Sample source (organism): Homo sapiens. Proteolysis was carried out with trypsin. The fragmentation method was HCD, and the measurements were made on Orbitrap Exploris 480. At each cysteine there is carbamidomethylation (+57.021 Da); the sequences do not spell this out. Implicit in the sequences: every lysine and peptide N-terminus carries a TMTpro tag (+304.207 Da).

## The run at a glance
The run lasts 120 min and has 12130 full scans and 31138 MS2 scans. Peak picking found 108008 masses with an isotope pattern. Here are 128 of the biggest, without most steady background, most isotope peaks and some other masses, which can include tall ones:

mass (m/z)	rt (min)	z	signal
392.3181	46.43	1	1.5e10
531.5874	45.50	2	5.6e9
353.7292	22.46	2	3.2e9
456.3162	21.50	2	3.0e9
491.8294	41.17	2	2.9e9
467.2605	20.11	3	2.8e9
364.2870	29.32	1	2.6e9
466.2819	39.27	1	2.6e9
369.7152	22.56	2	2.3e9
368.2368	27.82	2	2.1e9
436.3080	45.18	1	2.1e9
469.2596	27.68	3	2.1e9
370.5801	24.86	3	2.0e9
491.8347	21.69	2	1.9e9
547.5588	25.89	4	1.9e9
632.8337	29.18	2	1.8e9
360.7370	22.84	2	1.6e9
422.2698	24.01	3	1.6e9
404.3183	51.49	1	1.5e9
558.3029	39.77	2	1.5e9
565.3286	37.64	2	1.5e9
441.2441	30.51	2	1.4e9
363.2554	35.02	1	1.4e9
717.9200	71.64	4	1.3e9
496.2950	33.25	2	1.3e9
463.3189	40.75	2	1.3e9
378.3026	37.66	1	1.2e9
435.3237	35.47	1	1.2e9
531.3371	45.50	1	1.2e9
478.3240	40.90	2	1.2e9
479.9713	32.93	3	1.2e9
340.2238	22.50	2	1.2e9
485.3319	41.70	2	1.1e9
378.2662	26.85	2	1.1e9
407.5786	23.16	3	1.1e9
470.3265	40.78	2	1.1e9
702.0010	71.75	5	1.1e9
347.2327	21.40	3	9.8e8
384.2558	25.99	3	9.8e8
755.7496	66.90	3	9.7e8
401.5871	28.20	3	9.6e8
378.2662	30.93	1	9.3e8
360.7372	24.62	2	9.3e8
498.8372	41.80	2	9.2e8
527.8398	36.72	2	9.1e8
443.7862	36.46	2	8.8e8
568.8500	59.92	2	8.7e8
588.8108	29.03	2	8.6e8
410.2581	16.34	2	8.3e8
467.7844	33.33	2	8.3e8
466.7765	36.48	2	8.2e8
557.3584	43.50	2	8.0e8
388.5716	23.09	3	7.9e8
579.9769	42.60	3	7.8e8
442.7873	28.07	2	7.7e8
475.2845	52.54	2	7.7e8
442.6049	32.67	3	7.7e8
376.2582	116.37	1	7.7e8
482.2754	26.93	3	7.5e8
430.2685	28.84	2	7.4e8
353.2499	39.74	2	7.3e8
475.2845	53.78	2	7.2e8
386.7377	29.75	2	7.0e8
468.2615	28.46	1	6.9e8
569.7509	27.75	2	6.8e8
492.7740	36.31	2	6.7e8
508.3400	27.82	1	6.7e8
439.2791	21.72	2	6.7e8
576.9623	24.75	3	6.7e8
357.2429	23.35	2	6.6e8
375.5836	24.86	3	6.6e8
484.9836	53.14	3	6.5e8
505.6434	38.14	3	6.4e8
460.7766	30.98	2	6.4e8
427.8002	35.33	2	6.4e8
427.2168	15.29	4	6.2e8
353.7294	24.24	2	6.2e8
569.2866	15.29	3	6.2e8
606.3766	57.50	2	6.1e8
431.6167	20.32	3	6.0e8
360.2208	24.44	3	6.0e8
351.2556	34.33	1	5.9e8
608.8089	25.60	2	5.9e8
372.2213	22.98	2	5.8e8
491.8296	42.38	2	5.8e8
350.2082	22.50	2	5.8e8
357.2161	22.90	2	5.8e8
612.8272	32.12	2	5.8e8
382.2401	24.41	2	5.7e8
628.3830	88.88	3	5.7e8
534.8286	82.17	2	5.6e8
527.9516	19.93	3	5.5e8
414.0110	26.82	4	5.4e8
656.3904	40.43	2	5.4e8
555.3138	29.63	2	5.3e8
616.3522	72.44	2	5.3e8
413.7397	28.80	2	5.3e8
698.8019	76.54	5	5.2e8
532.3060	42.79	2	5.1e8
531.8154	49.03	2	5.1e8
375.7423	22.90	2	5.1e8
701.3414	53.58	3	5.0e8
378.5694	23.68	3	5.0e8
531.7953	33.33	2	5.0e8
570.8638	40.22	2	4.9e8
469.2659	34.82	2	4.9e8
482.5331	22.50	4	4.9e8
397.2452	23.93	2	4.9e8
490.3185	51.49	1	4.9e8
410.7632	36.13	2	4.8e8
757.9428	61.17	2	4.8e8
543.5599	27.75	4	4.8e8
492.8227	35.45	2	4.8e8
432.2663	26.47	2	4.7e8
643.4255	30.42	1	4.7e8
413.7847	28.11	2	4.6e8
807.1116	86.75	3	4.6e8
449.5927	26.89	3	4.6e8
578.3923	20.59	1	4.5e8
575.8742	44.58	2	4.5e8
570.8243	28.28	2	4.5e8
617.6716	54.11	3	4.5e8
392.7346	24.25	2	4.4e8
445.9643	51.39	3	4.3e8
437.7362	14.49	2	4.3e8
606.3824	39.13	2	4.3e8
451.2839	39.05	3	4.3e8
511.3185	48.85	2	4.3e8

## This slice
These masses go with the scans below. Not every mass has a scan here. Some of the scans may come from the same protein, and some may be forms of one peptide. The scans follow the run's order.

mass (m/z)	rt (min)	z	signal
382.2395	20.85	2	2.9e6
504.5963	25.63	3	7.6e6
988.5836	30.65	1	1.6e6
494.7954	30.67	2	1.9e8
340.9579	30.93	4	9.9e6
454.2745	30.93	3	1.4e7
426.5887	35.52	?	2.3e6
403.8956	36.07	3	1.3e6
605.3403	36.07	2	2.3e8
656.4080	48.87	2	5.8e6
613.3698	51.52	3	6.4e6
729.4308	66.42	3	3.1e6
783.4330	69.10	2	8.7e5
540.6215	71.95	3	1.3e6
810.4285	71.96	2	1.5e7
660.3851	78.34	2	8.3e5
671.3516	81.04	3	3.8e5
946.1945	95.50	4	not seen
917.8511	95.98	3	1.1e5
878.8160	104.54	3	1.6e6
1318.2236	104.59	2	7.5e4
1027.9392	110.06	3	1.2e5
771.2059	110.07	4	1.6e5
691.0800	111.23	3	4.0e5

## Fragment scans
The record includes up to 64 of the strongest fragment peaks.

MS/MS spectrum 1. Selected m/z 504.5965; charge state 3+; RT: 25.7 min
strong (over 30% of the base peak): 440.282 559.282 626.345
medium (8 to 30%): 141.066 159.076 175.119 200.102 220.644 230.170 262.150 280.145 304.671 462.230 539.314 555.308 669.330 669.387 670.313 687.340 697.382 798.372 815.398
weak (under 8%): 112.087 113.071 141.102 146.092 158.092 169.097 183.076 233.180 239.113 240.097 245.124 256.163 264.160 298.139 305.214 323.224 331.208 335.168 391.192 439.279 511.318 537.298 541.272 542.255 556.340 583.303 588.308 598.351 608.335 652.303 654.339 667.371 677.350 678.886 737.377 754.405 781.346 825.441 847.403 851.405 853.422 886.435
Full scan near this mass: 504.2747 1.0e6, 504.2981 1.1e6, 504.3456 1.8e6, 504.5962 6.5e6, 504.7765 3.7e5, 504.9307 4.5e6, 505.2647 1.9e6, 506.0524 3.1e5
Assignments:
175.12 → y1
262.15 → y2
391.19 → y3
462.23 → y4
559.28 → y5
280.15 → y5++
687.34 → y6
815.40 → y7
886.44 → y8
626.35 → b3
697.38 → b4
825.44 → b5
158.09 → y1-NH3
245.12 → y2-NH3
541.27 → y5-H2O
542.26 → y5-NH3
669.33 → y6-H2O
670.31 → y6-NH3
335.17 → y6-H2O++
798.37 → y7-NH3
608.34 → b3-H2O
598.35 → a3
669.39 → a4
141.10 → internal PA-CO
169.10 → internal PA
200.10 → internal AQ
298.14 → internal PAE
112.09 → imm(R-NH3)
305.21 → tag ion
Best match: ASYAQQPAESR (0.99)

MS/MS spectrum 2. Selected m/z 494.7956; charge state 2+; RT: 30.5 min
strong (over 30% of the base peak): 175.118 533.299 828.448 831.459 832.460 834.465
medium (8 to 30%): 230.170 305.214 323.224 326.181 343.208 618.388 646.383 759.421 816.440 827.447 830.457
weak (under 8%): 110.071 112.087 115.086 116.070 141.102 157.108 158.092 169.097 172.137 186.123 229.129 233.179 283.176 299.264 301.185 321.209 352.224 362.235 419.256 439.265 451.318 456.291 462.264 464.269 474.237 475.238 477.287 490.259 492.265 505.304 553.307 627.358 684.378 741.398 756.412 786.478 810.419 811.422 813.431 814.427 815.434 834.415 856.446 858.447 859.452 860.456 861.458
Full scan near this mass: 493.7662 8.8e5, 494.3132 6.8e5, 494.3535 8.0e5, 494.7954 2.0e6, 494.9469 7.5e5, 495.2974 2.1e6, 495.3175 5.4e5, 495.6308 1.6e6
Assignments:
175.12 → y1
343.21 → y3
456.29 → y4
627.36 → y6
362.24 → b1
419.26 → b2
533.30 → b3
646.38 → b4
157.11 → y1-H2O
158.09 → y1-NH3
229.13 → y2-NH3
326.18 → y3-NH3
439.27 → y4-NH3
553.31 → y5-NH3
505.30 → a3
618.39 → a4
112.09 → imm(R-NH3)
305.21 → tag ion
Best match: GGNLPAR (0.95)

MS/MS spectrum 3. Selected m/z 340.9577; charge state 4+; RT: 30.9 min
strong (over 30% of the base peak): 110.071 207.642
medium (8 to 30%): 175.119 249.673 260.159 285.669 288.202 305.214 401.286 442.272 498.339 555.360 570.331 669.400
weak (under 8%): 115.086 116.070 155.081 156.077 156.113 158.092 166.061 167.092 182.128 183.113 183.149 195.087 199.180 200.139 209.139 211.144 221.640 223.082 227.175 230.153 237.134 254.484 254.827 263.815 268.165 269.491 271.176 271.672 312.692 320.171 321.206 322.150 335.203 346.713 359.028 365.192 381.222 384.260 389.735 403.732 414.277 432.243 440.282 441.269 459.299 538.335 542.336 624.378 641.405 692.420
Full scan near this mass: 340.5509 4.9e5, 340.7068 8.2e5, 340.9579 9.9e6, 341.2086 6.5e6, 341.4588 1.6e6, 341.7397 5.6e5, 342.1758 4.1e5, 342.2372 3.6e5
Assignments:
175.12 → y1
288.20 → y2
401.29 → y3
498.34 → y4
249.67 → y4++
555.36 → y5
692.42 → y6
346.71 → y6++
442.27 → b1
221.64 → b1++
570.33 → b2
285.67 → b2++
669.40 → b3
335.20 → b3++
403.73 → b4++
269.49 → b4+++
432.24 → b5++
158.09 → y1-NH3
271.18 → y2-NH3
384.26 → y3-NH3
538.34 → y5-NH3
414.28 → a1
542.34 → a2
641.41 → a3
155.08 → internal GP
167.09 → internal HG-CO
183.15 → internal PL-CO
195.09 → internal HG
199.18 → internal LL-CO
209.14 → internal VH-CO
211.14 → internal PL
227.18 → internal LL
237.13 → internal VH
268.17 → internal GPL
365.19 → internal QVH
110.07 → imm(H)
305.21 → tag ion
Best match: HQVHGPLLR (0.99)

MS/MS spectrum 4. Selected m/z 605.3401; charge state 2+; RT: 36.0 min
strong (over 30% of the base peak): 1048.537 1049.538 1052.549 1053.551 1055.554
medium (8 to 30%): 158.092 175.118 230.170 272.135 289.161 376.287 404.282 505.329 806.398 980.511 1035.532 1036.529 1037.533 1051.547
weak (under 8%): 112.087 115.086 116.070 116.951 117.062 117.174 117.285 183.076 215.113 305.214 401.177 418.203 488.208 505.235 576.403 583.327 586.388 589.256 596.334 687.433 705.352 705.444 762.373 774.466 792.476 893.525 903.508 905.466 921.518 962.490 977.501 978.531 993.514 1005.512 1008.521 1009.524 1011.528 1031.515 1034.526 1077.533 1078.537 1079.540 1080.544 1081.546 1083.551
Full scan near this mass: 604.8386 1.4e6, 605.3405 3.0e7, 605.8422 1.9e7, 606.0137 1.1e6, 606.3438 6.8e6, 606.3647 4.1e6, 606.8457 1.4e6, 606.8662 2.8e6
Assignments:
175.12 → y1
289.16 → y3
418.20 → y4
505.24 → y5
705.35 → y7
806.40 → y8
404.28 → b1
505.33 → b2
705.44 → b4
792.48 → b5
921.52 → b6
978.53 → b7
158.09 → y1-NH3
215.11 → y2-NH3
272.14 → y3-NH3
401.18 → y4-NH3
488.21 → y5-NH3
589.26 → y6-NH3
586.39 → b3-H2O
687.43 → b4-H2O
774.47 → b5-H2O
903.51 → b6-H2O
376.29 → a1
576.40 → a3
893.53 → a6
596.33 → precursor-H2O++
112.09 → imm(R-NH3)
305.21 → tag ion
Best match: VTVTSEGGR (0.99)

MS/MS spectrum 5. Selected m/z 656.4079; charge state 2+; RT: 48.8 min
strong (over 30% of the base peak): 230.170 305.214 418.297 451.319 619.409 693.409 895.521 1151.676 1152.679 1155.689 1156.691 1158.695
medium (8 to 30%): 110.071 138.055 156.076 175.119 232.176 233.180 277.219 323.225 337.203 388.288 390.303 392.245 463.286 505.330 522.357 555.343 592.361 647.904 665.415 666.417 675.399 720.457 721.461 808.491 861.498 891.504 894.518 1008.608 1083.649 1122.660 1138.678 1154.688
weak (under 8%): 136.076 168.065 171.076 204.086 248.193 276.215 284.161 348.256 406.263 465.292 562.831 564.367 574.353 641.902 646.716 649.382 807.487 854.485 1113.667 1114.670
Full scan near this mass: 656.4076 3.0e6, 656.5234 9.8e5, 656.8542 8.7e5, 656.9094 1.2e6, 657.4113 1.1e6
Assignments:
451.32 → y1
522.36 → y2
619.41 → y3
720.46 → y4
807.49 → y5
894.52 → y6
418.30 → b1
505.33 → b2
592.36 → b3
693.41 → b4
861.50 → b6
574.35 → b3-H2O
675.40 → b4-H2O
390.30 → a1
564.37 → a3
665.42 → a4
305.21 → tag ion
Best match: ISSTPAK (0.99)

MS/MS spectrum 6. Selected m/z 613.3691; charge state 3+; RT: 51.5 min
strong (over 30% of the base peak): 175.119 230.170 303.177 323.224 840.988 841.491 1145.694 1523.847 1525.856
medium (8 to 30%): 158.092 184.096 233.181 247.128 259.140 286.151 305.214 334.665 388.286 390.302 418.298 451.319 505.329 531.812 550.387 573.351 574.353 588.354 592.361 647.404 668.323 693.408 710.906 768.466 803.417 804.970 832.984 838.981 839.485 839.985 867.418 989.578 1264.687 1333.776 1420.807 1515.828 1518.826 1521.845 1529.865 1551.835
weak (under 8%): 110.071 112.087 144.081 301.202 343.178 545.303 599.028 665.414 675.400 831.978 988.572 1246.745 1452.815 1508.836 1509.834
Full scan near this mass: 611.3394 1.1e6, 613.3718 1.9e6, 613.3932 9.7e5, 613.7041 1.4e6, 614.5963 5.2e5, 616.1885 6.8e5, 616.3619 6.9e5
Relative to scan 5, the neutral mass is about 526.28 Da heavier. Recurring here: that scan's b1, b2, b3 and b4. Shifted by that mass: that scan's y3 to 1145.69 (y7 here), y4 to 1246.75 (y8 here), y5 to 1333.78 (y9 here), y6 to 1420.81 (y10 here).
Assignments:
175.12 → y1
303.18 → y2
545.30 → y4
1145.69 → y7
573.35 → y7++
1246.75 → y8
1333.78 → y9
1420.81 → y10
710.91 → y10++
418.30 → b1
505.33 → b2
592.36 → b3
693.41 → b4
647.40 → b7++
768.47 → b9++
158.09 → y1-NH3
286.15 → y2-NH3
574.35 → b3-H2O
675.40 → b4-H2O
390.30 → a1
665.41 → a4
112.09 → imm(R-NH3)
305.21 → tag ion
Best match: ISSTPAKLEQR (0.99)

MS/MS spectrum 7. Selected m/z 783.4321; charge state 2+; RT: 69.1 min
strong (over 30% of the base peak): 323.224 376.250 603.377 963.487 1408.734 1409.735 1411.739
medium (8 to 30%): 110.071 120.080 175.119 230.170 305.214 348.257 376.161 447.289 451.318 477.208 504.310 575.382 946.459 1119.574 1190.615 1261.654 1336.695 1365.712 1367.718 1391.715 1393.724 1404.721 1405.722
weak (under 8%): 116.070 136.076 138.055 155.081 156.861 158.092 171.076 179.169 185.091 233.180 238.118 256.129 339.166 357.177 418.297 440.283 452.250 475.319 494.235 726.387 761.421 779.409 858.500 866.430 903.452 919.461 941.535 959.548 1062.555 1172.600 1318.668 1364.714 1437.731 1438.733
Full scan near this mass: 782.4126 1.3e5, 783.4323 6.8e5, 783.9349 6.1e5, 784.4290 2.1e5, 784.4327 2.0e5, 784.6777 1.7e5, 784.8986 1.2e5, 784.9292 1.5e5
Assignments:
175.12 → y1
494.24 → y3
779.41 → y6
866.43 → y7
963.49 → y8
1062.56 → y9
1119.57 → y10
1190.62 → y11
376.25 → b1
447.29 → b2
504.31 → b3
603.38 → b4
858.50 → b7
959.55 → b8
158.09 → y1-NH3
376.16 → y2-NH3
477.21 → y3-NH3
946.46 → y8-NH3
1172.60 → y11-H2O
941.54 → b8-H2O
348.26 → a1
575.38 → a4
238.12 → internal PSA-H2O
256.13 → internal PSA
357.18 → internal PSAT
305.21 → tag ion
Best match: AAGVPSATITW(+31.99)R (0.90)

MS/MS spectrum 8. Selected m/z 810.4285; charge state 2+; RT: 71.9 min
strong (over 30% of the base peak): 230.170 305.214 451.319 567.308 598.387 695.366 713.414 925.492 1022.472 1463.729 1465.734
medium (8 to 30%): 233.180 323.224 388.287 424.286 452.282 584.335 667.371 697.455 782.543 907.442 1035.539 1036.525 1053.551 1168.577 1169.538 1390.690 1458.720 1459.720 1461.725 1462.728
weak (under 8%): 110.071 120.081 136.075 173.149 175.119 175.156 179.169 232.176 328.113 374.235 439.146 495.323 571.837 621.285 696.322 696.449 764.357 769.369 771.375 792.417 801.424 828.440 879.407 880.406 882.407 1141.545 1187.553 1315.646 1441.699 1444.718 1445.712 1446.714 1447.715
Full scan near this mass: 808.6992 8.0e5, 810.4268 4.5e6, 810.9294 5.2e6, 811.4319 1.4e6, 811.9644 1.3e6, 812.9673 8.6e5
Assignments:
451.32 → y1
598.39 → y2
713.41 → y3
828.44 → y4
925.49 → y5
1053.55 → y6
1168.58 → y7
452.28 → b1
567.31 → b2
695.37 → b3
792.42 → b4
907.44 → b5
1022.47 → b6
1169.54 → b7
1035.54 → y6-H2O
1036.53 → y6-NH3
424.29 → a1
667.37 → a3
1141.55 → a7
801.42 → precursor-H2O++
328.11 → internal PDD
120.08 → imm(F)
305.21 → tag ion
Best match: FDQPDDFK (0.99)

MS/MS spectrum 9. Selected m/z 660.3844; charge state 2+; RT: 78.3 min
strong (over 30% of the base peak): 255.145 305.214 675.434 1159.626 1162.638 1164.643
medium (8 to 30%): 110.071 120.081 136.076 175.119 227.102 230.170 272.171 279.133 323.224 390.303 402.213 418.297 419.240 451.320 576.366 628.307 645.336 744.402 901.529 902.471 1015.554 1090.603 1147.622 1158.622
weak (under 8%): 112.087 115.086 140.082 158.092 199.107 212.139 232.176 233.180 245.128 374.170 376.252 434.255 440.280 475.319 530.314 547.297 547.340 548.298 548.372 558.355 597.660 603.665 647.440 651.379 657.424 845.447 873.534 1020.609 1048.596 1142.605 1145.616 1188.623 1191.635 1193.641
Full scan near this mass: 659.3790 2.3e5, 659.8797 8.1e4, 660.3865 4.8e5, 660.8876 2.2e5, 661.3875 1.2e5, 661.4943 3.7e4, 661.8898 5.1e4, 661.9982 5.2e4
Assignments:
175.12 → y1
272.17 → y2
419.24 → y3
645.34 → y5
744.40 → y6
845.45 → y7
902.47 → y8
418.30 → b1
475.32 → b2
576.37 → b3
675.43 → b4
901.53 → b6
1048.60 → b7
158.09 → y1-NH3
255.15 → y2-NH3
402.21 → y3-NH3
628.31 → y5-NH3
558.36 → b3-H2O
657.42 → b4-H2O
390.30 → a1
548.37 → a3
647.44 → a4
873.53 → a6
1020.61 → a7
651.38 → precursor-H2O++
374.17 → internal PQ(+0.98)F
112.09 → imm(R-NH3)
120.08 → imm(F)
305.21 → tag ion
Best match: LGTVPQ(+0.98)FPR (0.80)

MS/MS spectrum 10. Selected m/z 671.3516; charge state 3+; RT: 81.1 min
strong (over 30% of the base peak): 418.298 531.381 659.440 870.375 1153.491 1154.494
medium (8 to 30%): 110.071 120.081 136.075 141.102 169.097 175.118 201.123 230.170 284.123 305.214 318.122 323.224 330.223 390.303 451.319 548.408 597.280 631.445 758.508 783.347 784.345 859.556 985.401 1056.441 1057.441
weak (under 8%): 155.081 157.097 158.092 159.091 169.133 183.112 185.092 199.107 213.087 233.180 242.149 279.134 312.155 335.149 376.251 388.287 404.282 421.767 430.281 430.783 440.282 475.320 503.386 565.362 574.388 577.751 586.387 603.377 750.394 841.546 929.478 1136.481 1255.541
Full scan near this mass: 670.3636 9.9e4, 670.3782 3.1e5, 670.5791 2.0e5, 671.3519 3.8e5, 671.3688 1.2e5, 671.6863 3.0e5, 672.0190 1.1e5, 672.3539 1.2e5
Assignments:
175.12 → y1
335.15 → y2
597.28 → y4
783.35 → y6
870.38 → y7
985.40 → y8
1056.44 → y9
1153.49 → y10
418.30 → b1
531.38 → b2
659.44 → b3
758.51 → b4
859.56 → b5
158.09 → y1-NH3
318.12 → y2-NH3
841.55 → b5-H2O
390.30 → a1
503.39 → a2
631.45 → a3
141.10 → internal PA-CO
169.10 → internal PA
183.11 → internal VT-H2O
199.11 → internal TP
201.12 → internal VT
242.15 → internal LQ
284.12 → internal PAD
136.08 → imm(Y)
305.21 → tag ion
Best match: LLQVTPADSGEYVCR (0.99)

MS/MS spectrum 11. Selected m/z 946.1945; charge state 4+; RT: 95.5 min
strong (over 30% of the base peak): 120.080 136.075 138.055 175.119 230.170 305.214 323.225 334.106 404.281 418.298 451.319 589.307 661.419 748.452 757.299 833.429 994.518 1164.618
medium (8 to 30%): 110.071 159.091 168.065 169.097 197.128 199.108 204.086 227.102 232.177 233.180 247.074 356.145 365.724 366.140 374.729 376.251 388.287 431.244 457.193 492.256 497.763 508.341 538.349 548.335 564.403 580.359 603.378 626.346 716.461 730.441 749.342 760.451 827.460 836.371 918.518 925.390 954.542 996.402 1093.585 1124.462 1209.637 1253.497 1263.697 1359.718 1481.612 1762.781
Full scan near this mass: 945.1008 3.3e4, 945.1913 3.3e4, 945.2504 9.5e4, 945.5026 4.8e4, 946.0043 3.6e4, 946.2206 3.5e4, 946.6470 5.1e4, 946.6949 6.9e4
Assignments:
175.12 → y1
492.26 → y4
589.31 → y5
749.34 → y6
836.37 → y7
996.40 → y8
1124.46 → y9
1253.50 → y10
1481.61 → y12
1762.78 → y15
404.28 → b1
548.34 → b3
661.42 → b4
748.45 → b5
994.52 → b7
1093.59 → b8
1164.62 → b9
1263.70 → b10
730.44 → b5-H2O
334.11 → internal SMD
356.15 → internal PEE
457.19 → internal PEET
136.08 → imm(Y)
305.21 → tag ion
Best match: VSGISMDVAVPEETGQDPALEVEQCSCPPGYR (0.99)

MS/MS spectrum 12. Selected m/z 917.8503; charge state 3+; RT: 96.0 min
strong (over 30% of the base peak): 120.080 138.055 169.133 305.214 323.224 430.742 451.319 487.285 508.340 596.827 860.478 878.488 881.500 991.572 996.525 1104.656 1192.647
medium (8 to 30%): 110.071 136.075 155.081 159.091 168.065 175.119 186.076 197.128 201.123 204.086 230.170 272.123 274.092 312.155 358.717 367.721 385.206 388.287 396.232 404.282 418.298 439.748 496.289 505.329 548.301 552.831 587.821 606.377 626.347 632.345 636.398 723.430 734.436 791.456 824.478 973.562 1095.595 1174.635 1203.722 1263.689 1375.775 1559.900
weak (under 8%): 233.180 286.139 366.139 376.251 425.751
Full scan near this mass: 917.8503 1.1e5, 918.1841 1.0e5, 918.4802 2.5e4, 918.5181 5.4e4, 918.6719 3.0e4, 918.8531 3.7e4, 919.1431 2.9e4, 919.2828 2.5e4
Assignments:
451.32 → y1
508.34 → y2
636.40 → y3
723.43 → y4
824.48 → y5
881.50 → y6
996.53 → y7
1095.60 → y8
548.30 → y8++
1192.65 → y9
596.83 → y9++
1263.69 → y10
632.35 → y10++
505.33 → b2
606.38 → b3
734.44 → b4
791.46 → b5
878.49 → b6
991.57 → b7
1104.66 → b8
1203.72 → b9
1375.78 → b11
1559.90 → b13
1174.64 → y9-H2O
587.82 → y9-H2O++
860.48 → b6-H2O
973.56 → b7-H2O
169.13 → internal PV-CO
197.13 → internal PV
201.12 → internal SL
272.12 → internal VGD
286.14 → internal GDL
312.16 → internal PVN(+0.98)
385.21 → internal IVGD
305.21 → tag ion
Best match: SLTQGSLIVGDLAPVN(+0.98)GTSQGK (0.99)

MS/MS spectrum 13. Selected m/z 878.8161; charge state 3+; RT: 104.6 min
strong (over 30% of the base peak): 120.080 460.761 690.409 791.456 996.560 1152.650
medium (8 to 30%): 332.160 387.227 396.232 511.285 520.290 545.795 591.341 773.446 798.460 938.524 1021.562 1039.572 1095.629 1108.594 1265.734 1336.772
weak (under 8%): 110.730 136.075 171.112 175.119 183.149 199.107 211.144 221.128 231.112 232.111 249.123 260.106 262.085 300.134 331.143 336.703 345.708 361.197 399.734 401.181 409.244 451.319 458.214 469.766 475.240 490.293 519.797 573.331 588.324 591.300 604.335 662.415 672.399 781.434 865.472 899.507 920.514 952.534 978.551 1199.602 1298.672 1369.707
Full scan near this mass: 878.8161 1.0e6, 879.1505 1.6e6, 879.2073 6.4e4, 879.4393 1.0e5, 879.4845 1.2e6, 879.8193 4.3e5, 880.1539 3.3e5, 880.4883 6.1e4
Assignments:
175.12 → y1
361.20 → y2
475.24 → y3
588.32 → y4
798.46 → y6
399.73 → y6++
899.51 → y7
996.56 → y8
1095.63 → y9
1152.65 → y10
1265.73 → y11
1336.77 → y12
490.29 → b2
591.34 → b3
690.41 → b4
791.46 → b5
938.52 → b6
1039.57 → b7
1199.60 → b8
1298.67 → b9
1369.71 → b10
458.21 → y3-NH3
781.43 → y6-NH3
978.55 → y8-H2O
573.33 → b3-H2O
672.40 → b4-H2O
773.45 → b5-H2O
920.51 → b6-H2O
1021.56 → b7-H2O
662.42 → a4
171.11 → internal VA
183.15 → internal PI-CO
199.11 → internal PT
211.14 → internal PI
221.13 → internal TF-CO
231.11 → internal TF-H2O
232.11 → internal CV-CO
249.12 → internal TF
260.11 → internal CV
262.09 → internal TC
331.14 → internal CVA
409.24 → internal PTPI
120.08 → imm(F)
Best match: GQTVTFTCVAIGVPTPIINWR (0.99)

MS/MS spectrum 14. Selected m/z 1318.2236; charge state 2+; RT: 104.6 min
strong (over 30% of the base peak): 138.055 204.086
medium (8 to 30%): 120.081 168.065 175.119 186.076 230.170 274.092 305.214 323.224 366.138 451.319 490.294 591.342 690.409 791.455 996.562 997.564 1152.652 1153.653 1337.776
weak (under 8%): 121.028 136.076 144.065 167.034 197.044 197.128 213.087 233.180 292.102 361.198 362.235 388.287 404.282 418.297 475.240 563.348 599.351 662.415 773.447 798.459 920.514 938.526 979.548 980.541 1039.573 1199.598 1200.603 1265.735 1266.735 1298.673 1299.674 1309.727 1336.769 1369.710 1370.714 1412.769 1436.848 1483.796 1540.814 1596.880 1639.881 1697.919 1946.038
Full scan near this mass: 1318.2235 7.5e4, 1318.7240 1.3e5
Assignments:
175.12 → y1
361.20 → y2
475.24 → y3
798.46 → y6
996.56 → y8
1152.65 → y10
1265.74 → y11
1336.77 → y12
362.24 → b1
490.29 → b2
591.34 → b3
690.41 → b4
791.46 → b5
938.53 → b6
1039.57 → b7
1199.60 → b8
1298.67 → b9
1369.71 → b10
773.45 → b5-H2O
920.51 → b6-H2O
563.35 → a3
662.42 → a4
120.08 → imm(F)
305.21 → tag ion
997.56 → y8 iso1
1153.65 → y10 iso1
1200.60 → b8 iso1
1266.74 → y11 iso1
1299.67 → b9 iso1
1337.78 → y12 iso1
1370.71 → b10 iso1
Best match: GQTVTFTCVAIGVPTPIINWR selected as M+1 (0.99)

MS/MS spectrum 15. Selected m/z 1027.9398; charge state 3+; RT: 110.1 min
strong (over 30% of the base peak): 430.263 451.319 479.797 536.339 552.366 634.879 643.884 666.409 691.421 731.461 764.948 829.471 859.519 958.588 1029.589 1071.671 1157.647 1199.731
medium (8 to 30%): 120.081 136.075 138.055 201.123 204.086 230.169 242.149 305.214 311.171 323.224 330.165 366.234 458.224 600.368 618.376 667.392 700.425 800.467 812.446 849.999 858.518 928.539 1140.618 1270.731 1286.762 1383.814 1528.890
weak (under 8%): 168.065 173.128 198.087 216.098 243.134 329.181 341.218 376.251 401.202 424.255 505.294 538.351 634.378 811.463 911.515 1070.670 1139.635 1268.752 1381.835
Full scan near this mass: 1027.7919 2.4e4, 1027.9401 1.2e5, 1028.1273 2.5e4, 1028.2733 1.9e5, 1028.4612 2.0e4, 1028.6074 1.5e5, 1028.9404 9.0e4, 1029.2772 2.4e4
Assignments:
451.32 → y1
552.37 → y2
666.41 → y3
829.47 → y4
928.54 → y5
1029.59 → y6
1157.65 → y7
1270.73 → y8
1383.81 → y9
376.25 → b1
505.29 → b2
618.38 → b3
731.46 → b4
859.52 → b5
958.59 → b6
1071.67 → b7
1199.73 → b8
1286.76 → b9
1528.89 → b11
811.46 → y4-H2O
812.45 → y4-NH3
911.52 → y5-NH3
1139.64 → y7-H2O
1140.62 → y7-NH3
600.37 → b3-H2O
1268.75 → b9-H2O
1381.84 → b10-H2O
173.13 → internal SL-CO
198.09 → internal QS-H2O
201.12 → internal SL
216.10 → internal QS
242.15 → internal LQ
243.13 → internal EL
311.17 → internal LQS-H2O
329.18 → internal LQS
330.17 → internal SLE
341.22 → internal LQV
401.20 → internal SLEA
458.22 → internal QSLE
136.08 → imm(Y)
305.21 → tag ion
Best match: AELLQVLQSLEAVLIQTVYNTK (0.99)

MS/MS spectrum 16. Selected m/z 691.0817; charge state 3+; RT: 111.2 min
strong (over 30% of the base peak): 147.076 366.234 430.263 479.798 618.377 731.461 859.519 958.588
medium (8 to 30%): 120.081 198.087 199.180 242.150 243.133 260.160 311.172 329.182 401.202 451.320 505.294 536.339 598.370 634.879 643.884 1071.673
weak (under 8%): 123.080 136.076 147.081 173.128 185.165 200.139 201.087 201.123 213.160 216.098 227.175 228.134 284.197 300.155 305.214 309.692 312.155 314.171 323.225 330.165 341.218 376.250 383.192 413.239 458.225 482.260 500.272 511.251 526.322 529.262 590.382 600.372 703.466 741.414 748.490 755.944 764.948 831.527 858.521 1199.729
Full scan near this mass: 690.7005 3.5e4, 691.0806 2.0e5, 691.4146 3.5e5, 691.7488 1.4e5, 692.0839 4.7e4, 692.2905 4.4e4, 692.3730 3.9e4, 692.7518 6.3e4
Against scan 15, this peptide measures about 1010.57 Da lighter. The peaks in common include that scan's b1, b2, b3, b4, b5, b6, b7 and b8. Moved by the same mass: scan 15's y7 to 147.08 (y1 here), y8 to 260.16 (y2 here).
Assignments:
147.08 → y1
260.16 → y2
376.25 → b1
505.29 → b2
618.38 → b3
731.46 → b4
859.52 → b5
958.59 → b6
1071.67 → b7
1199.73 → b8
242.15 → y2-H2O
243.13 → y2-NH3
526.32 → y5-NH3
600.37 → b3-H2O
590.38 → a3
703.47 → a4
831.53 → a5
173.13 → internal SL-CO
185.17 → internal VL-CO
198.09 → internal QS-H2O
199.18 → internal LL-CO
200.14 → internal QV-CO
201.09 → internal EA
201.12 → internal SL
213.16 → internal VL
216.10 → internal QS
227.18 → internal LL
228.13 → internal QV
284.20 → internal AVL
300.16 → internal EAV
311.17 → internal LQS-H2O
312.16 → internal SLE-H2O
314.17 → internal LEA
329.18 → internal LQS
330.17 → internal SLE
341.22 → internal LQV
401.20 → internal SLEA
413.24 → internal LEAV
458.23 → internal QSLE
305.21 → tag ion
Best match: AELLQVLQSLEAVLIQ (0.99)

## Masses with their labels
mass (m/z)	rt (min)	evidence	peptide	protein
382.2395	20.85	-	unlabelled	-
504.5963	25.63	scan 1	ASYAQQPAESR	HSPG2
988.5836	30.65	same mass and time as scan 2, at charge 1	GGNLPAR	HSPG2
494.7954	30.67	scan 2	GGNLPAR	HSPG2
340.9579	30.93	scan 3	HQVHGPLLR	HSPG2
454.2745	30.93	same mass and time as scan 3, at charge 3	HQVHGPLLR	HSPG2
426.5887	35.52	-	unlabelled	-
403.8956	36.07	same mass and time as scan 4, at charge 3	VTVTSEGGR	HSPG2
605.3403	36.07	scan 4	VTVTSEGGR	HSPG2
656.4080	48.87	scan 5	ISSTPAK	HSPG2
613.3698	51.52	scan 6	ISSTPAKLEQR	HSPG2
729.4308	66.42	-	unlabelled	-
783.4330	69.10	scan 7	AAGVPSATITW(+31.99)R	HSPG2
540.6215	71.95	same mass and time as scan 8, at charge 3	FDQPDDFK	HSPG2
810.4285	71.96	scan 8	FDQPDDFK	HSPG2
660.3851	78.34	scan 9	LGTVPQ(+0.98)FPR (uncertain)	HSPG2, if the peptide is right
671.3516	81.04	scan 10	LLQVTPADSGEYVCR	HSPG2
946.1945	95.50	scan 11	VSGISMDVAVPEETGQDPALEVEQCSCPPGYR	HSPG2
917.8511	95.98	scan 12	SLTQGSLIVGDLAPVN(+0.98)GTSQGK	HSPG2
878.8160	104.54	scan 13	GQTVTFTCVAIGVPTPIINWR	HSPG2
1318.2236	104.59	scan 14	GQTVTFTCVAIGVPTPIINWR selected as M+1	HSPG2
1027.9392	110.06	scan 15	AELLQVLQSLEAVLIQTVYNTK	HSPG2
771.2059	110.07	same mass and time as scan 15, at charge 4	AELLQVLQSLEAVLIQTVYNTK	HSPG2
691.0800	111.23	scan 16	AELLQVLQSLEAVLIQ	HSPG2

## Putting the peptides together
- Scans 1, 2, 3, 4, 5, 6, 7, 8, 10, 11, 12, 13, 14, 15 and 16: 14 peptides of Basement membrane-specific heparan sulfate proteoglycan core protein (HSPG2, P98160). These scans cover residues 421-441, 453-461, 544-551, 680-701, 1091-1133, 1979-1990, 2490-2504, 2864-2879, 3149-3159 and 3765-3786 of its 4391 residues. Scan 9 may belong here too.